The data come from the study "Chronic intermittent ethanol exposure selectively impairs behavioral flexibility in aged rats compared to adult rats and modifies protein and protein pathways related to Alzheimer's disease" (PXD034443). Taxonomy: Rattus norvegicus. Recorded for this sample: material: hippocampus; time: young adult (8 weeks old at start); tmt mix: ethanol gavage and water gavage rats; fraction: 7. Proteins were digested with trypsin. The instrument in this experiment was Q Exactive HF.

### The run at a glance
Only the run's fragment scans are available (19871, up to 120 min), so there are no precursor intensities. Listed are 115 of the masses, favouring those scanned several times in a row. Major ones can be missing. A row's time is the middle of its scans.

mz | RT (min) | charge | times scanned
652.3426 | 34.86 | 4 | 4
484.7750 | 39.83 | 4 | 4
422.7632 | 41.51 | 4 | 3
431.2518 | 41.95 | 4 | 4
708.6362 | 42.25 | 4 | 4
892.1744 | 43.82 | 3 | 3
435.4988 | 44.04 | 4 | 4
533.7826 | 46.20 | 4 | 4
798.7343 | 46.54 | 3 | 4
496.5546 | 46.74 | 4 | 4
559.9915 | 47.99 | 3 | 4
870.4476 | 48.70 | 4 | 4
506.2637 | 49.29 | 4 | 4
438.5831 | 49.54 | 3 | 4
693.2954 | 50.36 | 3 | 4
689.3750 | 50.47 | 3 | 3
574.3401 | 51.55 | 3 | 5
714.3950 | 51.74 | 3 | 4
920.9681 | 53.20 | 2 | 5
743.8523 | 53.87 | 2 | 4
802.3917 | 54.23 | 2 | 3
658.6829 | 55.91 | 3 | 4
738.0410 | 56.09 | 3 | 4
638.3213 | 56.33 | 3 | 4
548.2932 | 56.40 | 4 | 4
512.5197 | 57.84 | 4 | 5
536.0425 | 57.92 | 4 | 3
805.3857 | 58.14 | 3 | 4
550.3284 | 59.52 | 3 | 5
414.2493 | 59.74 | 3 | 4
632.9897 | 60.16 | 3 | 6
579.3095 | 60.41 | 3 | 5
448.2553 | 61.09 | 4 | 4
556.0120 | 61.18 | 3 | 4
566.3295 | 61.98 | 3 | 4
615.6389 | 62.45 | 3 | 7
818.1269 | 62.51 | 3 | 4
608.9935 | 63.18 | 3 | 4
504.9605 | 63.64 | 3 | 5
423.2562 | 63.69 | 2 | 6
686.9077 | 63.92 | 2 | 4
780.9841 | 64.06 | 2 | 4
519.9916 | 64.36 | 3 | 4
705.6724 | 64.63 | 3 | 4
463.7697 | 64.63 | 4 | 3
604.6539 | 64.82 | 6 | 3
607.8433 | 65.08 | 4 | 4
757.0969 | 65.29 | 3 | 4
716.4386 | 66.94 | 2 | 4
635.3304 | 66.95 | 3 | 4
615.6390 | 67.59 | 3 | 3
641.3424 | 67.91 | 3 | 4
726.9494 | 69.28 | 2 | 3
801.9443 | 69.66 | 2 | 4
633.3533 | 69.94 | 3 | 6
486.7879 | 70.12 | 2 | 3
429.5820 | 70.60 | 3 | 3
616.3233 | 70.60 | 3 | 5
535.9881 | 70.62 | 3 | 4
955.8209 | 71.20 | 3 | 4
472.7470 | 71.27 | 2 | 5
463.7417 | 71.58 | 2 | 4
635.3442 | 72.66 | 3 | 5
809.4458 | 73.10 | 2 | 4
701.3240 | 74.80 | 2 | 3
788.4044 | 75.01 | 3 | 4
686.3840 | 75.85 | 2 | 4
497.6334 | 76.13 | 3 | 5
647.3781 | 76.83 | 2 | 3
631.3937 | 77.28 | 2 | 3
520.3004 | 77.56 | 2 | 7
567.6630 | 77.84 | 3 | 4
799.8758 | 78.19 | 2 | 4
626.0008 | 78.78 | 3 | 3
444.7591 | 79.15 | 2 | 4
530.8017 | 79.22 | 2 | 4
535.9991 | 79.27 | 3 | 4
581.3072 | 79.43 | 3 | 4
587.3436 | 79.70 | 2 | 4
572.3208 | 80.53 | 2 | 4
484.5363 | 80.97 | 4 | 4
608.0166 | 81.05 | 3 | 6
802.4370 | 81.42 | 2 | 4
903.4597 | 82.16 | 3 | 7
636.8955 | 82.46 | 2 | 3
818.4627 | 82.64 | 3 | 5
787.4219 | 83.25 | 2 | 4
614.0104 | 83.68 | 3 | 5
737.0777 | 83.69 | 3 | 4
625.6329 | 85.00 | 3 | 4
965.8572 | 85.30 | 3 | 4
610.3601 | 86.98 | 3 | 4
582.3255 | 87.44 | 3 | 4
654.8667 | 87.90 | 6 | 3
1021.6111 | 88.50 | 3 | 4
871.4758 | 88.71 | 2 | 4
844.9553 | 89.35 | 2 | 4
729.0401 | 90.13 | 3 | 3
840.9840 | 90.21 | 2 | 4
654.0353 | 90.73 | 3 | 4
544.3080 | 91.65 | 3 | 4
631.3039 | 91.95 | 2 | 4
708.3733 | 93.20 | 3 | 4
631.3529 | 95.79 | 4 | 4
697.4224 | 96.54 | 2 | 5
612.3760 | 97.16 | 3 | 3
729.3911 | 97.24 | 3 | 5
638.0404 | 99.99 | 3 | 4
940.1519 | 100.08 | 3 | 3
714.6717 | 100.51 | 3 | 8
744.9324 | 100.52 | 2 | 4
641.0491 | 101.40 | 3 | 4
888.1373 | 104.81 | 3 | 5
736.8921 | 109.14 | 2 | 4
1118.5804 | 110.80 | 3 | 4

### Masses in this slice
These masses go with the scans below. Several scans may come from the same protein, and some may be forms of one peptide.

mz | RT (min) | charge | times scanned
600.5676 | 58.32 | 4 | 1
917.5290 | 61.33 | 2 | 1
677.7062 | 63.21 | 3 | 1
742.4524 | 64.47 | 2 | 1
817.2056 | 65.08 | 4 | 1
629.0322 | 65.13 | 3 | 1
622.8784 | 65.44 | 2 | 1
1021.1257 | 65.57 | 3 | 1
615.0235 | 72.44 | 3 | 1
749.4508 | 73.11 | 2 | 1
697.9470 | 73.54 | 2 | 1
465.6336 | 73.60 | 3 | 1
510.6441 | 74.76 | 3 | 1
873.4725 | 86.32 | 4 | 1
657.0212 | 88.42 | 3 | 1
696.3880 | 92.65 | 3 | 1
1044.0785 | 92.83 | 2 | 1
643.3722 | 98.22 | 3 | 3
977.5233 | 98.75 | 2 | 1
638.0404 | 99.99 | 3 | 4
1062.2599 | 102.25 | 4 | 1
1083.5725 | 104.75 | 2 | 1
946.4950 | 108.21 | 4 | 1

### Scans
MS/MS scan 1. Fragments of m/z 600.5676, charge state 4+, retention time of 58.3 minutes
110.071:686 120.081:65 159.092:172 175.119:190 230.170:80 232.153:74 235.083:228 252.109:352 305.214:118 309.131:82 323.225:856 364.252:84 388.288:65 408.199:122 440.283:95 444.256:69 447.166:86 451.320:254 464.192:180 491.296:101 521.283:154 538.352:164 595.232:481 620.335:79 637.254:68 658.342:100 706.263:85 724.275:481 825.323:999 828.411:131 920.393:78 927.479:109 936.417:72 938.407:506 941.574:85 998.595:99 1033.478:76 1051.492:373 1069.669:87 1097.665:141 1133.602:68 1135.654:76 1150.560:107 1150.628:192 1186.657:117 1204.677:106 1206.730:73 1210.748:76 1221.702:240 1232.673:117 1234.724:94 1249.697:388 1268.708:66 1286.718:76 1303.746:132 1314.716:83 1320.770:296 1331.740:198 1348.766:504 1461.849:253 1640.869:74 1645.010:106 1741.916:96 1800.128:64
Assignment: (+304.21)-NHGVLHTSVVLLTEMC(+57.02)ER - very strong, 99%
Source protein: AP-1 complex subunit gamma (Ap1g1, A0A8I5Y697)
Annotation:
  825.323 y6
  110.071 H immonium
  938.407 y7
  1348.766 b10
  724.275 y5
  595.232 y4
  1249.697 b9
  1051.492 y8
  1320.770 a10
  1461.849 b11
  1221.702 a9
  1331.740 b10-NH3
  1150.628 b8
  175.119 y1
  464.192 y3
  305.214 tag ion
  1232.673 b9-NH3
  1150.560 y9
  447.166 y3-NH3
  706.263 y5-H2O
  920.393 y7-H2O
  1033.478 y8-H2O
  1133.602 b8-NH3

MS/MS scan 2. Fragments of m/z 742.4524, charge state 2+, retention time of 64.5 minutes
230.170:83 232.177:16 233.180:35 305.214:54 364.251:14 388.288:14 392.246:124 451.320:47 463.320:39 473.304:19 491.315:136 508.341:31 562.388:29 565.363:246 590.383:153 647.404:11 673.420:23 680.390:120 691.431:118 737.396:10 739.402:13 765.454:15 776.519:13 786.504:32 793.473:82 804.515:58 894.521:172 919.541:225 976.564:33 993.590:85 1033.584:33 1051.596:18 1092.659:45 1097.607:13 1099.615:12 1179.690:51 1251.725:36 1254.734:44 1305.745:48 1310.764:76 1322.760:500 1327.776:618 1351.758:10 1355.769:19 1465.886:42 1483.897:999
Assignment: (+304.21)-SVVTLDGGK(+304.21) - very strong, 99%
Source protein: Fatty acid-binding protein, heart (Fabp3, P07483)
Annotation:
  1483.897 prec
  565.363 y3
  919.541 b6
  894.521 y6
  590.383 b3
  491.315 b2
  392.246 b1
  680.390 y4
  691.431 b4
  993.590 y7
  793.473 y5
  804.515 b5
  305.214 tag ion
  451.320 y1
  1092.659 y8
  463.320 a2
  1033.584 b8
  976.564 b7
  786.504 b5-H2O
  508.341 y2
  562.388 a3
  673.420 b4-H2O
  473.304 b2-H2O
  364.251 a1
  776.519 a5

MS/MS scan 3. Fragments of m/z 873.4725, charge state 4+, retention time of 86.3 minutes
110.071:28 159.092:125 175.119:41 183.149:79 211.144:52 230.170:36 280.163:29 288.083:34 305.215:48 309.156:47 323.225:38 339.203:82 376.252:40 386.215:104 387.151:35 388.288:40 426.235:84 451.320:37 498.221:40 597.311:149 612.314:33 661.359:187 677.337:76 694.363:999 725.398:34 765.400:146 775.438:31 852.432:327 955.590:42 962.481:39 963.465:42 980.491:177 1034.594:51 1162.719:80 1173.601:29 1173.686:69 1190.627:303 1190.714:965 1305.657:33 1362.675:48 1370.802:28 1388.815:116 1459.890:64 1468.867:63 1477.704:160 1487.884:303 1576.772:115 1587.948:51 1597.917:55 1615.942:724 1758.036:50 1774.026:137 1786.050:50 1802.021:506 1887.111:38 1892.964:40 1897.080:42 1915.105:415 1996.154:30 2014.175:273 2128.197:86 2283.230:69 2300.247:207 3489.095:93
Assignment: (+304.21)-ANGNPK(+304.21)PTVQWLVN(+0.98)GDPLQSAPPNPNR - very strong, 99%
Source protein: Neurofascin (Nfasc, P97685)
Annotation:
  694.363 y6
  1190.714 b6
  1615.942 b10
  1802.021 b11
  1915.105 b12
  852.432 y8
  1190.627 y11
  1487.884 b9
  2014.175 b13
  661.359 b4
  980.491 y9
  1477.704 y14
  597.311 y5
  765.400 y7
  1774.026 a11
  159.092 W immonium
  1388.815 b8
  1576.772 y15
  386.215 y3
  426.235 internal-PTVQ
  339.203 internal-PLQ
  1162.719 a6
  183.149 internal-PL-CO
  677.337 y6-NH3
  2283.230 b16-H2O
  1173.686 b6-NH3
  1459.890 a9
  211.144 internal-PL
  1587.948 a10
  1362.675 y13
  305.215 tag ion
  309.156 internal-PPN
  1897.080 b12-H2O
  955.590 internal-PK(+304.21)PTVQ
  963.465 y9-NH3
  175.119 y1
  376.252 b1
  962.481 y9-H2O
  1887.111 a12
  387.151 internal-VN(+0.98)GD
  725.398 internal-PTVQWL
  288.083 internal-N(+0.98)GD
  1305.657 y12
  612.314 internal-PTVQW
  1996.154 b13-H2O
  1173.601 y11-NH3
  1370.802 b8-H2O

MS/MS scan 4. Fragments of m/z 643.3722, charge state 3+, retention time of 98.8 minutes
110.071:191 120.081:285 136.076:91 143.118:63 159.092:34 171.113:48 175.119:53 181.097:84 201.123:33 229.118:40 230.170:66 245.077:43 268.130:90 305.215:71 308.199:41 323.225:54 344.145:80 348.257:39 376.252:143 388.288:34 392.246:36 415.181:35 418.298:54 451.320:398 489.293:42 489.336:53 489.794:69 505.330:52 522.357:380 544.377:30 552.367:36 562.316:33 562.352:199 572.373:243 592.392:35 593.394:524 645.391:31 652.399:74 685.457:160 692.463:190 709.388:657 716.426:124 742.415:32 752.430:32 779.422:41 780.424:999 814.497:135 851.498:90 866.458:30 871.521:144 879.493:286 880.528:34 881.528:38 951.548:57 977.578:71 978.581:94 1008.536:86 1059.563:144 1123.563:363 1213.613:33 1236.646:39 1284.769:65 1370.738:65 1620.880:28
Assignment: (+304.21)-SLGM(+15.99)AVEDLVAAK(+304.21) - very strong, 99%
Source protein: Ketimine reductase mu-crystallin (Crym, Q9QYU4)
Annotation:
  780.424 b5
  709.388 b4
  593.394 y3
  451.320 y1
  522.357 y2
  1123.563 b8
  879.493 b6
  562.352 b3
  692.463 y4
  1059.563 b8-CH4SO
  716.426 b5-CH4SO
  851.498 a6
  1008.536 b7
  344.145 internal-VED
  305.215 tag ion
  143.118 internal-LG-CO
  505.330 b2
  171.113 internal-LG
  245.077 internal-ED
  229.118 internal-VE
  1236.646 b9
  392.246 b1
  415.181 internal-AVED
  201.123 internal-VE-CO
  752.430 a5
  645.391 b4-CH4SO

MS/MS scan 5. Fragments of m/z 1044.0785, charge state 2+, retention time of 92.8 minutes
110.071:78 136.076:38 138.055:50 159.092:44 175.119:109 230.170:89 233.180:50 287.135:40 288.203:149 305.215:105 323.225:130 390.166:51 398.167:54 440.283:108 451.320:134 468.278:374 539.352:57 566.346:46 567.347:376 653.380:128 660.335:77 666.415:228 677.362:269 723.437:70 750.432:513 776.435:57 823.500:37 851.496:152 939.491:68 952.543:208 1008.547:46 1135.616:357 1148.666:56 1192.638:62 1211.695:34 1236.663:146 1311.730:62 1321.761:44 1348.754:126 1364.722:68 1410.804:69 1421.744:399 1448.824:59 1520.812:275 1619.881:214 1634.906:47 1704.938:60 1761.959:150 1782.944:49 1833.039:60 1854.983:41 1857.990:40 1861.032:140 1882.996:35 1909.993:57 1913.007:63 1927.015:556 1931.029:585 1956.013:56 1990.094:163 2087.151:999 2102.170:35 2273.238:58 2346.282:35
Assignment: (+304.21)-YVVGQTPVYVPYEIR - very strong, 99%
Source protein: Neurofascin (Nfasc, P97685)
Annotation:
  2087.151 prec
  1421.744 y12
  567.347 b2
  468.278 b1
  1135.616 y9
  1520.812 y13
  677.362 y5
  666.415 b3
  1619.881 y14
  952.543 b6
  851.496 b5
  288.203 y2
  1236.663 y10
  175.119 y1
  440.283 a1
  305.215 tag ion
  660.335 y5-NH3
  723.437 b4
  1410.804 b10
  1364.722 y11
  939.491 y7
  1311.730 b9
  539.352 a2
  776.435 y6
  1148.666 b8
  390.166 internal-PYE
  1782.944 b13-NH3
  287.135 internal-GQT
  136.076 Y immonium
  823.500 a5

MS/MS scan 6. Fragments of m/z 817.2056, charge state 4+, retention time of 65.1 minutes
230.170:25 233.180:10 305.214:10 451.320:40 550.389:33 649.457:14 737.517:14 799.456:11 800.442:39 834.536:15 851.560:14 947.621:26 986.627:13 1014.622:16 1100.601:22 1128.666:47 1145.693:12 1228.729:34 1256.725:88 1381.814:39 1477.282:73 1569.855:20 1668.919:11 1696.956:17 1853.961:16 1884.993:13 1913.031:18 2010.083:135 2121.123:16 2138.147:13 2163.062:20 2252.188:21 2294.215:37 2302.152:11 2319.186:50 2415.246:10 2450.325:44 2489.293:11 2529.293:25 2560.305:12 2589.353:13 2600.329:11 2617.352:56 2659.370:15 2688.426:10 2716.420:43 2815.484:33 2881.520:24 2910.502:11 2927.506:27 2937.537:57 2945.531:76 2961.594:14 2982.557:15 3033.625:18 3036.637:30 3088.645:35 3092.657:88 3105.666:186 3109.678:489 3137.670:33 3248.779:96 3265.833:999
Assignment: (+304.21)-K(+304.21)NYNQPSEVTDRYDLGQVVK(+304.21) - very strong, 99%
Source protein: CaM kinase-like vesicle-associated protein (Camkv, Q63092)
Annotation:
  2010.083 y15
  1256.725 b5
  2617.352 b17
  2319.186 b14
  1128.666 b4
  2716.420 b18
  451.320 y1
  1381.814 y9
  1228.729 a5
  550.389 y2
  2815.484 b19
  947.621 y6
  2529.293 y19
  2252.188 y17
  1569.855 b8
  1913.031 y14
  1696.956 y12
  2121.123 y16-NH3
  1014.622 b3
  834.536 y5
  649.457 y3
  737.517 b1
  851.560 b2
  1884.993 b11
  2589.353 a17
  2138.147 y16
  986.627 a3
  2489.293 b16
  1668.919 b9
  2302.152 b14-NH3
  2600.329 b17-NH3
  2415.246 y18
  2688.426 a18
  305.214 tag ion

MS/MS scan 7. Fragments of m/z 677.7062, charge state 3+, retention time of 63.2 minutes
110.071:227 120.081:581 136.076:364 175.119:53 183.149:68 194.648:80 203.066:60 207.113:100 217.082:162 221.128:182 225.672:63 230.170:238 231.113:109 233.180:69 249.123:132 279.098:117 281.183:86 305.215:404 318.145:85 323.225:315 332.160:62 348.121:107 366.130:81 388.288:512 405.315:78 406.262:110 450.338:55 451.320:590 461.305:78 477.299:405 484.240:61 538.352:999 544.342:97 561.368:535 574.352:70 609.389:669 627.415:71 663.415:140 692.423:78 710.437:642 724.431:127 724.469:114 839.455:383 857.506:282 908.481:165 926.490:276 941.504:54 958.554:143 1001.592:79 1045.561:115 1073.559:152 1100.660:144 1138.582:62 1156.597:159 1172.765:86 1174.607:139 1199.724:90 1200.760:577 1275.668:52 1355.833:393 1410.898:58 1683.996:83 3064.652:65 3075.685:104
Assignment: K(+304.21)QYDSFTFTASK(+304.21) - very strong, 98%
Source protein: Transmembrane emp24 domain-containing protein 7 (Tmed7, D3ZTX0)
Annotation:
  538.352 y2
  609.389 y3
  710.437 y4
  451.320 y1
  120.081 F immonium
  561.368 b2
  305.215 tag ion
  839.455 b4
  136.076 Y immonium
  857.506 y5
  926.490 b5
  221.128 internal-FT-CO
  908.481 b5-H2O
  1156.597 b7-H2O
  1073.559 b6
  958.554 y6
  1174.607 b7
  249.123 internal-FT
  724.431 b3
  279.098 internal-YD
  1045.561 a6
  231.113 internal-FT-H2O
  348.121 internal-YDS-H2O
  544.342 b2-NH3
  366.130 internal-YDS
  692.423 y4-H2O
  405.315 a1
  203.066 internal-DS

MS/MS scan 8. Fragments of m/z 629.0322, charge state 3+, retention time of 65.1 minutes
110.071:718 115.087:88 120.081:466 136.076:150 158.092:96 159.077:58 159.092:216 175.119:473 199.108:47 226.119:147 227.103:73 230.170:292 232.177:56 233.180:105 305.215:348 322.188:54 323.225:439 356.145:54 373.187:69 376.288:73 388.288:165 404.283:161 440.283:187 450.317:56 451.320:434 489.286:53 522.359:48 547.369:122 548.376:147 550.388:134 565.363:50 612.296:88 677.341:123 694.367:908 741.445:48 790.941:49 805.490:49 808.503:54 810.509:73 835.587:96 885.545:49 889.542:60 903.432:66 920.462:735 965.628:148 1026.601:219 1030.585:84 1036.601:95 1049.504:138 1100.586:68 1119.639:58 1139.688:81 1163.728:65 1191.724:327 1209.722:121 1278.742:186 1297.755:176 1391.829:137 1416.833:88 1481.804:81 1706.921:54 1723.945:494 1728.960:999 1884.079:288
Assignment: (+304.21)-VK(+304.21)EPEPQFFR - very strong, 99%
Source protein: Histone-lysine N-methyltransferase 2D (Kmt2d, A0A0G2JVD6)
Annotation:
  694.367 y5
  920.462 y7
  175.119 y1
  120.081 F immonium
  305.215 tag ion
  1191.724 b5
  404.283 b1
  965.628 b3
  1049.504 y8
  677.341 y5-NH3
  158.092 y1-NH3
  1416.833 b7
  1481.804 y9
  376.288 a1
  373.187 internal-PQF
  903.432 y7-NH3
  1163.728 a5
  322.188 y2
  356.145 internal-EPE

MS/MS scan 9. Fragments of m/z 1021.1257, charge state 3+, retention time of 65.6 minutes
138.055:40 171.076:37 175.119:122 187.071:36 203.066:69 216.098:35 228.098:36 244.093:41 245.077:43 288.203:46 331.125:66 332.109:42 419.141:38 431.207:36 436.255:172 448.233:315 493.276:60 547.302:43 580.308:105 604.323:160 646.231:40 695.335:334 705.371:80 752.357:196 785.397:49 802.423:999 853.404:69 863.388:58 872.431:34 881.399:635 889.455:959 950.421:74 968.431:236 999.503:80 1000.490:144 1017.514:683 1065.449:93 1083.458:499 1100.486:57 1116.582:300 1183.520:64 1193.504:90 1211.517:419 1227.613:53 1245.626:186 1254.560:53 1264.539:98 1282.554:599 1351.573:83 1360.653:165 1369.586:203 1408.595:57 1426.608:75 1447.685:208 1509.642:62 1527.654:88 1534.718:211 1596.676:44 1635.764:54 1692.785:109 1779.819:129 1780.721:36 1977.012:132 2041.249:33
Assignment: (+304.21)-MGSDGESDQASGTSSDEVQSPTGVC(+57.02)LR - very strong, 99%
Source protein: Cyclin-dependent kinase 17 (Cdk17, O35831)
Annotation:
  802.423 y7
  889.455 y8
  1017.514 y9
  881.399 b6
  1282.554 b10
  1083.458 b8
  1211.517 b9
  695.335 b4
  448.233 y3
  1116.582 y10
  968.431 b7
  1534.718 y14
  1447.685 y13
  1369.586 b11
  752.357 b5
  1245.626 y11
  436.255 b1
  1360.653 y12
  604.323 y5
  1000.490 y9-NH3
  1779.819 y17
  175.119 y1
  1692.785 y16
  580.308 b3
  1264.539 b10-H2O
  1065.449 b8-H2O
  1193.504 b9-H2O
  1527.654 b13
  1351.573 b11-H2O
  705.371 y6
  999.503 y9-H2O
  1426.608 b12
  950.421 b7-H2O
  203.066 internal-SD
  853.404 a6
  331.125 internal-SDQ
  1183.520 a9
  1509.642 b13-H2O
  493.276 b2
  863.388 b6-H2O
  1408.595 b12-H2O
  1635.764 y15
  1227.613 y11-H2O
  1254.560 a10
  785.397 y7-NH3
  288.203 y2
  1596.676 b14-H2O
  245.077 internal-DE
  547.302 y4
  332.109 internal-ESD
  244.093 internal-DQ
  419.141 internal-SSDE
  431.207 y3-NH3
  187.071 internal-GE
  216.098 internal-QS
  872.431 y8-NH3

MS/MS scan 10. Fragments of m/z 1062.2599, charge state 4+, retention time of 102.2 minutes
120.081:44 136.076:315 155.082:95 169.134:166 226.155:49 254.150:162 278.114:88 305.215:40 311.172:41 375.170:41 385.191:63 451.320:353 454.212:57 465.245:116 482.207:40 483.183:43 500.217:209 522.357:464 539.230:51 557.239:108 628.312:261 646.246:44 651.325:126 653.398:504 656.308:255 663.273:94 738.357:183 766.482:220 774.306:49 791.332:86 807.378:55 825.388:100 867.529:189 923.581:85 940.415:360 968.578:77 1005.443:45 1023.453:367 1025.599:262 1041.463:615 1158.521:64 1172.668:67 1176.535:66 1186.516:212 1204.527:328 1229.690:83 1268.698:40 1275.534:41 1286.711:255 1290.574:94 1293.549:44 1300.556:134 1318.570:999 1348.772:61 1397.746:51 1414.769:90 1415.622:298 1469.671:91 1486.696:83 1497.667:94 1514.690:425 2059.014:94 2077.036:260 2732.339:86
Assignment: (+304.21)-C(+57.02)WSSDTYNPVPGVMDGVPSSNNYQGGFGTTLMAK(+304.21) - very strong, 99%
Source protein: 3-hydroxyisobutyrate dehydrogenase, mitochondrial (Hibadh, P29266)
Annotation:
  1318.570 b8
  1041.463 b6
  653.398 y3
  522.357 y2
  1514.690 b10
  1023.453 b6-H2O
  940.415 b5
  451.320 y1
  1204.527 b7
  136.076 Y immonium
  1415.622 b9
  1025.599 y7
  2077.036 y17
  1286.711 y10
  766.482 y4
  1186.516 b7-H2O
  500.217 internal-PGVMD
  867.529 y5
  738.357 b3
  254.150 internal-VPG
  1300.556 b8-H2O
  651.325 b2
  465.245 b1
  557.239 internal-PGVMDG
  825.388 b4
  155.082 internal-PG
  1497.667 b10-NH3
  2059.014 y17-H2O
  1290.574 a8
  663.273 internal-PSSNNY
  1414.769 y11
  278.114 internal-YN
  2732.339 y24
  1229.690 y9
  1486.696 a10
  968.578 y6
  1172.668 y8
  1176.535 a7
  385.191 internal-PGVM
  807.378 b4-H2O
  1397.746 y11-NH3
  120.081 F immonium
  311.172 internal-NPV
  375.170 internal-YNP
  305.215 tag ion
  1268.698 y10-H2O

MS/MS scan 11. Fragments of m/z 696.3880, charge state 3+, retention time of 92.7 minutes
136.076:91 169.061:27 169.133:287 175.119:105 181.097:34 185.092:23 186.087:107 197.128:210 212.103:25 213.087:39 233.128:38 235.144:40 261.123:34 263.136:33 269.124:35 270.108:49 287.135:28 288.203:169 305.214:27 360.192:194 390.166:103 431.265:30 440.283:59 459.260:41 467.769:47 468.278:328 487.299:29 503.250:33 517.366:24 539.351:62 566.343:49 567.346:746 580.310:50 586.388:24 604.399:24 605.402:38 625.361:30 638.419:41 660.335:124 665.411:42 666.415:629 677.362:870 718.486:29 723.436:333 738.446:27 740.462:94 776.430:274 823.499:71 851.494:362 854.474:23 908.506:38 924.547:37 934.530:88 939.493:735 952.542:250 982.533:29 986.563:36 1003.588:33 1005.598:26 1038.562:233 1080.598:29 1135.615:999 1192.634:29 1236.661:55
The same neutral mass as scan 5, at another charge and at about the same time. Recurring here: scan 5's b6, y1, y2, y5, y6, y7, y9 and y10.
Assignment: (+304.21)-YVVGQTPVYVPYEIR - very strong, 99%
Source protein: Neurofascin (Nfasc, P97685)
Annotation:
  1135.615 y9
  677.362 y5
  567.346 b2
  939.493 y7
  666.415 b3
  851.494 b5
  723.436 b4
  468.278 b1
  169.133 internal-PV-CO
  776.430 y6
  952.542 b6
  1038.562 y8
  197.128 internal-PV
  360.192 internal-PVY
  288.203 y2
  660.335 y5-NH3
  186.087 internal-GQ
  175.119 y1
  390.166 internal-PYE
  136.076 Y immonium
  934.530 b6-H2O
  823.499 a5
  539.351 a2
  440.283 a1
  1236.661 y10
  580.310 y4
  459.260 internal-PVYV
  638.419 a3
  233.128 internal-PY-CO
  924.547 a6
  269.124 internal-GQT-H2O
  261.123 internal-PY
  503.250 internal-PYEI
  287.135 internal-GQT
  305.214 tag ion

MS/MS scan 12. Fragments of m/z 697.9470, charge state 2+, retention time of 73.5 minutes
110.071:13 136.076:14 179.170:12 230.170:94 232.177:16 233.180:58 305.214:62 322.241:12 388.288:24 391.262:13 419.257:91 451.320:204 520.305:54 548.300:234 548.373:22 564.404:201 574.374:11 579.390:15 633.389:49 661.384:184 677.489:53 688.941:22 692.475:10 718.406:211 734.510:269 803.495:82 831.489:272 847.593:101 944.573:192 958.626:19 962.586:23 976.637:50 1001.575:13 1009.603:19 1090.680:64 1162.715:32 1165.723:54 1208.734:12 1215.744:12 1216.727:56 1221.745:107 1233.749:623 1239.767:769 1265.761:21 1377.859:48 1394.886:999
Assignment: (+304.21)-NEIGILK(+304.21) - very strong, 99%
Source protein: CaM kinase-like vesicle-associated protein (Camkv, Q63092)
Annotation:
  1394.886 prec
  831.489 b5
  734.510 y4
  548.300 b2
  718.406 b4
  451.320 y1
  564.404 y2
  944.573 b6
  661.384 b3
  847.593 y5
  419.257 b1
  803.495 a5
  305.214 tag ion
  520.305 a2
  677.489 y3
  976.637 y6
  633.389 a3
  688.941 prec-H2O++
  958.626 y6-H2O
  391.262 a1

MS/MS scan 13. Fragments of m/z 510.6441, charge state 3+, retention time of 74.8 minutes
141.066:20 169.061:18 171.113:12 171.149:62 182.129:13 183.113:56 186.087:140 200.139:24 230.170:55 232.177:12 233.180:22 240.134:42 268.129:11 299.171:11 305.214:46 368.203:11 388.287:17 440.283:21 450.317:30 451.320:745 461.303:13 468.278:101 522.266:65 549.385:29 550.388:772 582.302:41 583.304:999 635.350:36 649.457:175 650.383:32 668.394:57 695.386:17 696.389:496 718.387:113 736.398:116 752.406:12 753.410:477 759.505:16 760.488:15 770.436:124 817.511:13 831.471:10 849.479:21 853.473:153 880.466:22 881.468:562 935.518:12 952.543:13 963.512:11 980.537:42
Relative to scan 6, the neutral mass is about 1735.88 Da lighter. Shared peaks include scan 6's y1, y2 and y3. Moved by the same mass: that scan's b14 to 583.304 (b2 here), b16 to 753.410 (b4 here), b17 to 881.468 (b5 here), b18 to 980.537 (b6 here).
Assignment: (+304.21)-YDLGQVVK(+304.21) - very strong, 99%
Source protein: CaM kinase-like vesicle-associated protein (Camkv, Q63092)
Annotation:
  583.304 b2
  550.388 y2
  451.320 y1
  881.468 b5
  696.389 b3
  753.410 b4
  649.457 y3
  853.473 a5
  186.087 internal-GQ
  468.278 b1
  668.394 a3
  305.214 tag ion
  980.537 b6
  440.283 a1
  759.505 y4-H2O
  760.488 y4-NH3
  952.543 a6
  817.511 y5-NH3
  171.113 internal-LG
  963.512 b6-NH3
  299.171 internal-LGQ

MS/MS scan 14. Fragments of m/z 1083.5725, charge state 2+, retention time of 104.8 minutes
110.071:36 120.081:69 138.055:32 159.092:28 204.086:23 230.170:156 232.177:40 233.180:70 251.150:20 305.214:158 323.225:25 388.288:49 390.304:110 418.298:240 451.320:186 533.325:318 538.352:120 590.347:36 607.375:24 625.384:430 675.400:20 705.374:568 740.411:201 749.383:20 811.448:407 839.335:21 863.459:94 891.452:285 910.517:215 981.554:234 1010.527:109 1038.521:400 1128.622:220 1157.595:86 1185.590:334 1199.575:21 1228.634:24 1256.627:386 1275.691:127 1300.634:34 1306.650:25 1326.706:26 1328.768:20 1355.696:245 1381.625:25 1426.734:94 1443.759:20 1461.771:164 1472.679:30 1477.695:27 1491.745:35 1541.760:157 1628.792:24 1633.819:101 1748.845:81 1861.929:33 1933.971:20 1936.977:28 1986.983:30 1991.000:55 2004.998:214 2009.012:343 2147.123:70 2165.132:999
Assignment: (+304.21)-IDGDWFFAVADSSK(+304.21) - very strong, 99%
Source protein: Leucine-rich repeat LGI family, member 3 (Lgi3, D3ZN61)
Annotation:
  705.374 b4
  625.384 y3
  811.448 y5
  1038.521 b6
  1256.627 b8
  1185.590 b7
  533.325 b2
  891.452 b5
  1355.696 b9
  418.298 b1
  981.554 y7
  1128.622 y8
  910.517 y6
  740.411 y4
  451.320 y1
  1461.771 y10
  305.214 tag ion
  1541.760 b11
  1275.691 y9
  538.352 y2
  390.304 a1
  1010.527 a6
  1633.819 y12
  863.459 a5
  1426.734 b10
  1157.595 a7
  1748.845 y13
  120.081 F immonium
  590.347 b3
  159.092 W immonium
  1228.634 a8
  1628.792 b12
  607.375 y3-H2O
  1443.759 y10-H2O

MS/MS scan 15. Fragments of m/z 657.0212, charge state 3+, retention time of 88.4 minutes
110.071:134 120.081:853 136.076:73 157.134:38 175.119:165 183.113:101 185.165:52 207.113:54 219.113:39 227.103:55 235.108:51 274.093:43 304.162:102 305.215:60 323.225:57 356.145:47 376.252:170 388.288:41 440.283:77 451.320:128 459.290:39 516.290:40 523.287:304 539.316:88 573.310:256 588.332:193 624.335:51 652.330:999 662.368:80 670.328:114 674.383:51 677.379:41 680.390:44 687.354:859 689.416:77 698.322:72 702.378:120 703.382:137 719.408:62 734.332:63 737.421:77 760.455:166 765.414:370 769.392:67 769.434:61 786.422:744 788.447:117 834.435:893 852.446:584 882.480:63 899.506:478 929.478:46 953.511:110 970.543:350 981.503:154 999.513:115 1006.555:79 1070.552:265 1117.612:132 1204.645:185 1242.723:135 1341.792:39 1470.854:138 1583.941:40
Assignment: (+304.21)-AM(+15.99)ELSFALVNGNNIR - very strong, 99%
Source protein: AP-1 complex subunit gamma (Ap1g1, A0A8I5Y697)
Annotation:
  652.330 b3
  834.435 b5-H2O
  687.354 y6
  120.081 F immonium
  786.422 y7
  852.446 b5
  899.506 y8
  765.414 b4
  970.543 y9
  523.287 b2
  1070.552 b7
  573.310 y5
  588.332 b3-CH4SO
  1204.645 y11
  376.252 b1
  175.119 y1
  981.503 b6-H2O
  1117.612 y10
  788.447 b5-CH4SO
  999.513 b6
  670.328 y6-NH3
  953.511 y9-NH3
  1006.555 b7-CH4SO
  737.421 a4
  769.392 y7-NH3
  882.480 y8-NH3
  305.215 tag ion
  207.113 internal-SF-CO
  235.108 internal-SF
  624.335 a3
  516.290 y4
  219.113 internal-FA
  459.290 b2-CH4SO

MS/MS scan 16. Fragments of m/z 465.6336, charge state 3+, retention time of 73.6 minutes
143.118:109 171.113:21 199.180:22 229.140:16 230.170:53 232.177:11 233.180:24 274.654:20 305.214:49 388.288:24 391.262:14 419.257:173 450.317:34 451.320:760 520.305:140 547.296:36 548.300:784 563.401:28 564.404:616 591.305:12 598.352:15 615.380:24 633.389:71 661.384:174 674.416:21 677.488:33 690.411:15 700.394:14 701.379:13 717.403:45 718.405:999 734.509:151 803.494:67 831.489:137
The same neutral mass as scan 12, at another charge and at about the same time. The peaks in common include scan 12's b2, b3, b4, b5, y1, y2, y3 and y4.
Assignment: (+304.21)-NEIGILK(+304.21) - very strong, 99%
Source protein: CaM kinase-like vesicle-associated protein (Camkv, Q63092)
Annotation:
  718.405 b4
  548.300 b2
  451.320 y1
  564.404 y2
  661.384 b3
  419.257 b1
  734.509 y4
  520.305 a2
  831.489 b5
  143.118 internal-IG-CO
  633.389 a3
  803.494 a5
  305.214 tag ion
  677.488 y3
  171.113 internal-IG
  690.411 a4
  700.394 b4-H2O
  391.262 a1
  701.379 b4-NH3

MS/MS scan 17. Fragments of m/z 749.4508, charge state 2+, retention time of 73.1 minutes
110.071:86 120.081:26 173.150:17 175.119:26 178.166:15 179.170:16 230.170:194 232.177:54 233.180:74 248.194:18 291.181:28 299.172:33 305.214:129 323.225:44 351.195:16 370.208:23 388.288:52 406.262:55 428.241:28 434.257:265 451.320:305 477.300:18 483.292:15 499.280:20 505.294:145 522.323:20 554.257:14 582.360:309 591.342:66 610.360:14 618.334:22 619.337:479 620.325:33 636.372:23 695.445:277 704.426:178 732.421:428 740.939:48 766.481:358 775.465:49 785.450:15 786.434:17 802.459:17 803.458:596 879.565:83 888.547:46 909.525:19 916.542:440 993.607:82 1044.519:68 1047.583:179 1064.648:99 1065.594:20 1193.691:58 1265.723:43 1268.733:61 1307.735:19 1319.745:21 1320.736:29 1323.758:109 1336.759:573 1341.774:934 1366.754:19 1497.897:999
Assignment: (+304.21)-EANIALMK(+304.21) - very strong, 99%
Source protein: Glutathione S-transferase A6 (Gsta6, Q6AXY0)
Annotation:
  1497.897 prec
  803.458 b5
  619.337 b3
  916.542 b6
  732.421 b4
  766.481 y4
  582.360 y2
  451.320 y1
  695.445 y3
  434.257 b1
  1047.583 b7
  704.426 a4
  505.294 b2
  305.214 tag ion
  1064.648 y7
  879.565 y5
  993.607 y6
  591.342 a3
  406.262 a1
  775.465 a5
  740.939 prec-NH3++
  888.547 a6
  299.172 internal-ANI
  370.208 internal-ANIA
  477.300 a2
  786.434 b5-NH3
  785.450 b5-H2O

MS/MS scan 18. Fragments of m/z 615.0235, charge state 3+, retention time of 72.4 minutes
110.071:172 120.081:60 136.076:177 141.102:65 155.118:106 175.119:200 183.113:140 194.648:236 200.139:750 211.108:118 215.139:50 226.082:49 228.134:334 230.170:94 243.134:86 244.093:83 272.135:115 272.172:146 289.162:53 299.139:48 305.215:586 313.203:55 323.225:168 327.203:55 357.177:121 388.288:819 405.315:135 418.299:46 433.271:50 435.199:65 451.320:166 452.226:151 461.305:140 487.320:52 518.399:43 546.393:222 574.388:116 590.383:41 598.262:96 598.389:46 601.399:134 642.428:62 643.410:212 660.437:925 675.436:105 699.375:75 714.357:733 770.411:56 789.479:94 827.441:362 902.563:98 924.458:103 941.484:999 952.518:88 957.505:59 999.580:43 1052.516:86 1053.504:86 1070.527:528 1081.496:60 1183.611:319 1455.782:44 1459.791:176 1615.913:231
Assignment: NLK(+304.21)LENLVYYNR - strong, 90%
Source protein: CaM kinase-like vesicle-associated protein (Camkv, Q63092)
Annotation:
  941.484 y7
  660.437 b3
  200.139 a2
  714.357 y5
  305.215 tag ion
  1070.527 y8
  827.441 y6
  228.134 b2
  1183.611 y9
  1615.913 y10
  546.393 internal-LK(+304.21)
  643.410 b3-NH3
  175.119 y1
  136.076 Y immonium
  452.226 y3
  357.177 internal-LEN
  211.108 b2-NH3
  272.135 y2-NH3
  675.436 internal-K(+304.21)LE
  924.458 y7-NH3
  902.563 b5
  598.262 y4-NH3
  789.479 internal-K(+304.21)LEN
  1052.516 y8-H2O
  1053.504 y8-NH3
  243.134 internal-LE
  244.093 internal-EN
  435.199 y3-NH3
  642.428 b3-H2O
  327.203 internal-NLV
  289.162 y2
  215.139 internal-LE-CO
  226.082 internal-EN-H2O
  999.580 b6-NH3
  518.399 internal-LK(+304.21)-CO

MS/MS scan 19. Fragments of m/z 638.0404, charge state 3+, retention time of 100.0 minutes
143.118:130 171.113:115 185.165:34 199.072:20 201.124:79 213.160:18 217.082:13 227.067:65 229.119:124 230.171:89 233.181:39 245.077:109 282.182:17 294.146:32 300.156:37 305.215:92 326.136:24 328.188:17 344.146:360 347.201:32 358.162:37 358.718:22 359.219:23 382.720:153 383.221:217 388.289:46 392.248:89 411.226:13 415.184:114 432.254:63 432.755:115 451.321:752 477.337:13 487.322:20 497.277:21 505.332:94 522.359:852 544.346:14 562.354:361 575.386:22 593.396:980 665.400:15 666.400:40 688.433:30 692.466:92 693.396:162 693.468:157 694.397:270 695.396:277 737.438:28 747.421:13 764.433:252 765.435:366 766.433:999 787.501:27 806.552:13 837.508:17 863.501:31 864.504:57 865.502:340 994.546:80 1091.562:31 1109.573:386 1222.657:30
Against scan 4, this peptide measures about 16.00 Da lighter. Shared peaks include that scan's b1, b2, b3, y1, y2, y3 and y4. Shifted by that mass: that scan's b4 to 693.396, b5 to 764.433, b6 to 863.501.
Assignment: (+304.21)-SLGMAVEDLVAAK(+304.21) - very strong, 99%
Source protein: Ketimine reductase mu-crystallin (Crym, Q9QYU4)
Annotation:
  593.396 y3
  522.359 y2
  451.321 y1
  562.354 b3
  344.146 internal-VED
  695.396 y11-H2O++
  764.433 b5
  693.396 b4
  143.118 internal-LG-CO
  229.119 internal-VE
  171.113 internal-LG
  415.184 internal-AVED
  245.077 internal-ED
  505.332 b2
  692.466 y4
  305.215 tag ion
  392.248 b1
  201.124 internal-VE-CO
  227.067 internal-ED-H2O
  358.162 internal-EDL
  300.156 internal-AVE
  185.165 internal-LV-CO
  863.501 b6
  326.136 internal-VED-H2O
  575.386 y3-H2O
  487.322 b2-H2O
  213.160 internal-LV
  328.188 internal-DLV
  665.400 a4
  544.346 b3-H2O
  477.337 a2
  217.082 internal-ED-CO

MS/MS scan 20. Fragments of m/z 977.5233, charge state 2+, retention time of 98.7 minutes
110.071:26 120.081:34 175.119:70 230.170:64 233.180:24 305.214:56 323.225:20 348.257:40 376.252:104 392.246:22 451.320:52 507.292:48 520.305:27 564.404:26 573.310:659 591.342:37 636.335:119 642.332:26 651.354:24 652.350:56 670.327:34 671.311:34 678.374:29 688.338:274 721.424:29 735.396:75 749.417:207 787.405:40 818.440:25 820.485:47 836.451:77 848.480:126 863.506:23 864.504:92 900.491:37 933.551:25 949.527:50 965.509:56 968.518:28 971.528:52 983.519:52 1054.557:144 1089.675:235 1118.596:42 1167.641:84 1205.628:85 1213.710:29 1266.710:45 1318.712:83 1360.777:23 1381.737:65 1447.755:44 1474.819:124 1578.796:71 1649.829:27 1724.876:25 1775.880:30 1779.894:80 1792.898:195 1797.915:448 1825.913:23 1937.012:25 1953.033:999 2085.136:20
Relative to scan 15, the neutral mass is about 15.01 Da lighter. Shared peaks include scan 15's b1, y1 and y5.
Assignment: (+304.21)-AMELSFALVN(+0.98)GNNIR - very strong, 99%
Source protein: AP-1 complex subunit gamma (Ap1g1, A0A8I5Y697)
Annotation:
  573.310 y5
  688.338 y6
  749.417 b4
  1054.557 b7
  636.335 b3
  376.252 b1
  1205.628 y11
  1167.641 b8
  1318.712 y12
  836.451 b5
  1578.796 y14
  175.119 y1
  1381.737 b10
  305.214 tag ion
  965.509 b6-H2O
  983.519 b6
  971.528 y9
  507.292 b2
  1266.710 b9
  1447.755 y13
  1118.596 y10
  348.257 a1
  787.405 y7
  900.491 y8
  671.311 y6-NH3
  120.081 F immonium
  721.424 a4
  968.518 prec-H2O++
  1649.829 b13-NH3
  818.440 b5-H2O

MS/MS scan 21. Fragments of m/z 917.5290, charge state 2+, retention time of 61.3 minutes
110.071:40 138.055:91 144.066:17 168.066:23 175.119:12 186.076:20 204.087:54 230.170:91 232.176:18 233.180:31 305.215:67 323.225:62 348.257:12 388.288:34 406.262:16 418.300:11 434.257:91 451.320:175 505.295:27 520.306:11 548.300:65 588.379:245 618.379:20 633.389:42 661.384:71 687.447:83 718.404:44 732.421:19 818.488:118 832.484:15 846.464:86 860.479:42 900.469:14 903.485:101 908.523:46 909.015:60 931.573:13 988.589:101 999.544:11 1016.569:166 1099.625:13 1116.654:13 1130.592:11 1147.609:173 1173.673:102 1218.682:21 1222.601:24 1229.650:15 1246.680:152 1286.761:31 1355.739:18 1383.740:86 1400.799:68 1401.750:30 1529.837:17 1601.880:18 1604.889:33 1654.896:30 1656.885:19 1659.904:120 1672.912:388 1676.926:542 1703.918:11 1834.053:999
Assignment: (+304.21)-ENLGQGIMVHK(+304.21) - very strong, 99%
Source protein: Epoxide hydrolase 1 (Ephx1, P07687)
Annotation:
  1834.053 prec
  588.379 y2
  451.320 y1
  1147.609 b8
  1016.569 b7
  1246.680 b9
  818.488 y4
  1173.673 y8
  988.589 y6
  903.485 b6
  434.257 b1
  846.464 b5
  1383.740 b10
  687.447 y3
  661.384 b3
  1400.799 y10
  305.215 tag ion
  548.300 b2
  909.015 prec-NH3++
  908.523 prec-H2O++
  718.404 b4
  633.389 a3
  110.071 H immonium
  1286.761 y9
  1218.682 a9
  1355.739 a10
  406.262 a1
  1229.650 b9-NH3
  931.573 y5
  1116.654 y7
  1099.625 y7-NH3
  520.306 a2
  1130.592 b8-NH3
  999.544 b7-NH3

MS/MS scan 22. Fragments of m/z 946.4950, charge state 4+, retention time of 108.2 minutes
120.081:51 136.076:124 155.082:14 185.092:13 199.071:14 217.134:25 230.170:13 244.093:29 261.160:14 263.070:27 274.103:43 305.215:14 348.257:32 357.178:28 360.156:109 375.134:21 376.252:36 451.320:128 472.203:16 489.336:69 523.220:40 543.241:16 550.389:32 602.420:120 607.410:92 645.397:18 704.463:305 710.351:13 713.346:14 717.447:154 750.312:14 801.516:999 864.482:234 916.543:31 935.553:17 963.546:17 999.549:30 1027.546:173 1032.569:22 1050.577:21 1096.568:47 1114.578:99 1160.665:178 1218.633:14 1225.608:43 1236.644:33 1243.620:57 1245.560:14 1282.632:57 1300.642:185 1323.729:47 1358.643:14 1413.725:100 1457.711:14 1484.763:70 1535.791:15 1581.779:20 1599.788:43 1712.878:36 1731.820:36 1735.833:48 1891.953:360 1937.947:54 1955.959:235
Assignment: (+304.21)-ALIDM(+15.99)YSEGLADLNEMFILYPFDPPGVK(+304.21) - very strong, 99%
Source protein: Glutathione S-transferase A6 (Gsta6, Q6AXY0)
Annotation:
  801.516 y5
  1891.953 b15-CH4SO
  704.463 y4
  1955.959 b15
  864.482 b5
  1300.642 b9
  1160.665 y8
  1027.546 b6
  717.447 b4
  451.320 y1
  136.076 Y immonium
  602.420 b3
  360.156 internal-PFD
  1413.725 b10
  1114.578 b7
  607.410 y3
  1484.763 b11
  489.336 b2
  1282.632 b9-H2O
  1243.620 b8
  1937.947 b15-H2O
  120.081 F immonium
  1096.568 b7-H2O
  1323.729 y9
  1599.788 b12
  274.103 internal-SEG
  1225.608 b8-H2O
  523.220 internal-YPFD
  1712.878 b13
  376.252 b1
  1236.644 b9-CH4SO
  550.389 y2
  348.257 a1
  916.543 y6
  999.549 a6
  244.093 internal-NE
  357.178 internal-LNE
  263.070 internal-DM(+15.99)
  1050.577 b7-CH4SO
  375.134 internal-NEM
  1581.779 b12-H2O
  963.546 b6-CH4SO
  472.203 internal-DLNE
  1535.791 b12-CH4SO
  155.082 internal-PG
  305.215 tag ion
  261.160 internal-FI

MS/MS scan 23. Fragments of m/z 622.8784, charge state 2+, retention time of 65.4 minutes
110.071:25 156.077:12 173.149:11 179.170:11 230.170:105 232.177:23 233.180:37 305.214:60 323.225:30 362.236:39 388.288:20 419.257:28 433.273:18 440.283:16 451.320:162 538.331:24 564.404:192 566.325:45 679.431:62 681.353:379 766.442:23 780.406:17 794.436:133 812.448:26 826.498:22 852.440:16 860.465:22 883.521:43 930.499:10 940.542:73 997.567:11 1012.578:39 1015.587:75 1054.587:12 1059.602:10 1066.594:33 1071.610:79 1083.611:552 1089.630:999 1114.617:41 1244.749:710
Assignment: none found

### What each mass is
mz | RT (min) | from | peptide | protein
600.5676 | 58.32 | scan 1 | (+304.21)-NHGVLHTSVVLLTEMC(+57.02)ER | Ap1g1
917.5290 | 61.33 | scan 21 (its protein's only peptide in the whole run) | (+304.21)-ENLGQGIMVHK(+304.21) | Ephx1 (rests on one peptide)
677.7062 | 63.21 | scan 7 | K(+304.21)QYDSFTFTASK(+304.21) | Tmed7
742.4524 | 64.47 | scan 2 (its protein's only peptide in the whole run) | (+304.21)-SVVTLDGGK(+304.21) | Fabp3 (rests on one peptide)
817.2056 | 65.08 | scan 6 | (+304.21)-K(+304.21)NYNQPSEVTDRYDLGQVVK(+304.21) | Camkv
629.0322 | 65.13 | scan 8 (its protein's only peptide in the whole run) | (+304.21)-VK(+304.21)EPEPQFFR | Kmt2d (rests on one peptide)
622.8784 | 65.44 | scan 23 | unassigned | -
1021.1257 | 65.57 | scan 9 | (+304.21)-MGSDGESDQASGTSSDEVQSPTGVC(+57.02)LR | Cdk17
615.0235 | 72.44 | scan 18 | NLK(+304.21)LENLVYYNR | Camkv
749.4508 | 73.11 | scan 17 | (+304.21)-EANIALMK(+304.21) | Gsta6
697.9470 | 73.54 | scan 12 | (+304.21)-NEIGILK(+304.21) | Camkv
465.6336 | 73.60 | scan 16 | (+304.21)-NEIGILK(+304.21) | Camkv
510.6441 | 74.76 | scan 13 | (+304.21)-YDLGQVVK(+304.21) | Camkv
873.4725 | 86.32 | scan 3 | (+304.21)-ANGNPK(+304.21)PTVQWLVN(+0.98)GDPLQSAPPNPNR | Nfasc
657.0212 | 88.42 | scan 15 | (+304.21)-AM(+15.99)ELSFALVNGNNIR | Ap1g1
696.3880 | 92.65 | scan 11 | (+304.21)-YVVGQTPVYVPYEIR | Nfasc
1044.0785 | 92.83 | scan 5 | (+304.21)-YVVGQTPVYVPYEIR | Nfasc
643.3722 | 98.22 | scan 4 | (+304.21)-SLGM(+15.99)AVEDLVAAK(+304.21) | Crym
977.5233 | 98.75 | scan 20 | (+304.21)-AMELSFALVN(+0.98)GNNIR | Ap1g1
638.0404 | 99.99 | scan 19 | (+304.21)-SLGMAVEDLVAAK(+304.21) | Crym
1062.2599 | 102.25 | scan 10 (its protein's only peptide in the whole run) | (+304.21)-C(+57.02)WSSDTYNPVPGVMDGVPSSNNYQGGFGTTLMAK(+304.21) | Hibadh (rests on one peptide)
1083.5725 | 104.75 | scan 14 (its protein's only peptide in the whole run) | (+304.21)-IDGDWFFAVADSSK(+304.21) | Lgi3 (rests on one peptide)
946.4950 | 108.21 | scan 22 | (+304.21)-ALIDM(+15.99)YSEGLADLNEMFILYPFDPPGVK(+304.21) | Gsta6

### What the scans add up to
- Scans 1, 15 and 20: 2 peptides of AP-1 complex subunit gamma (Ap1g1, A0A8I5Y697). These scans cover residues 215-232 and 393-407 of its 850 residues.
- Scans 3, 5 and 11: 2 peptides of Neurofascin (Nfasc, P97685). These scans cover residues 360-386 and 786-800 of its 1240 residues.
- Scans 6, 12, 13, 16 and 18: 4 peptides of CaM kinase-like vesicle-associated protein (Camkv, Q63092). These scans cover residues 12-31, 69-75 and 145-156 of its 504 residues.
- Scans 17 and 22: 2 peptides of Glutathione S-transferase A6 (Gsta6, Q6AXY0). These scans cover residues 90-125 of its 222 residues.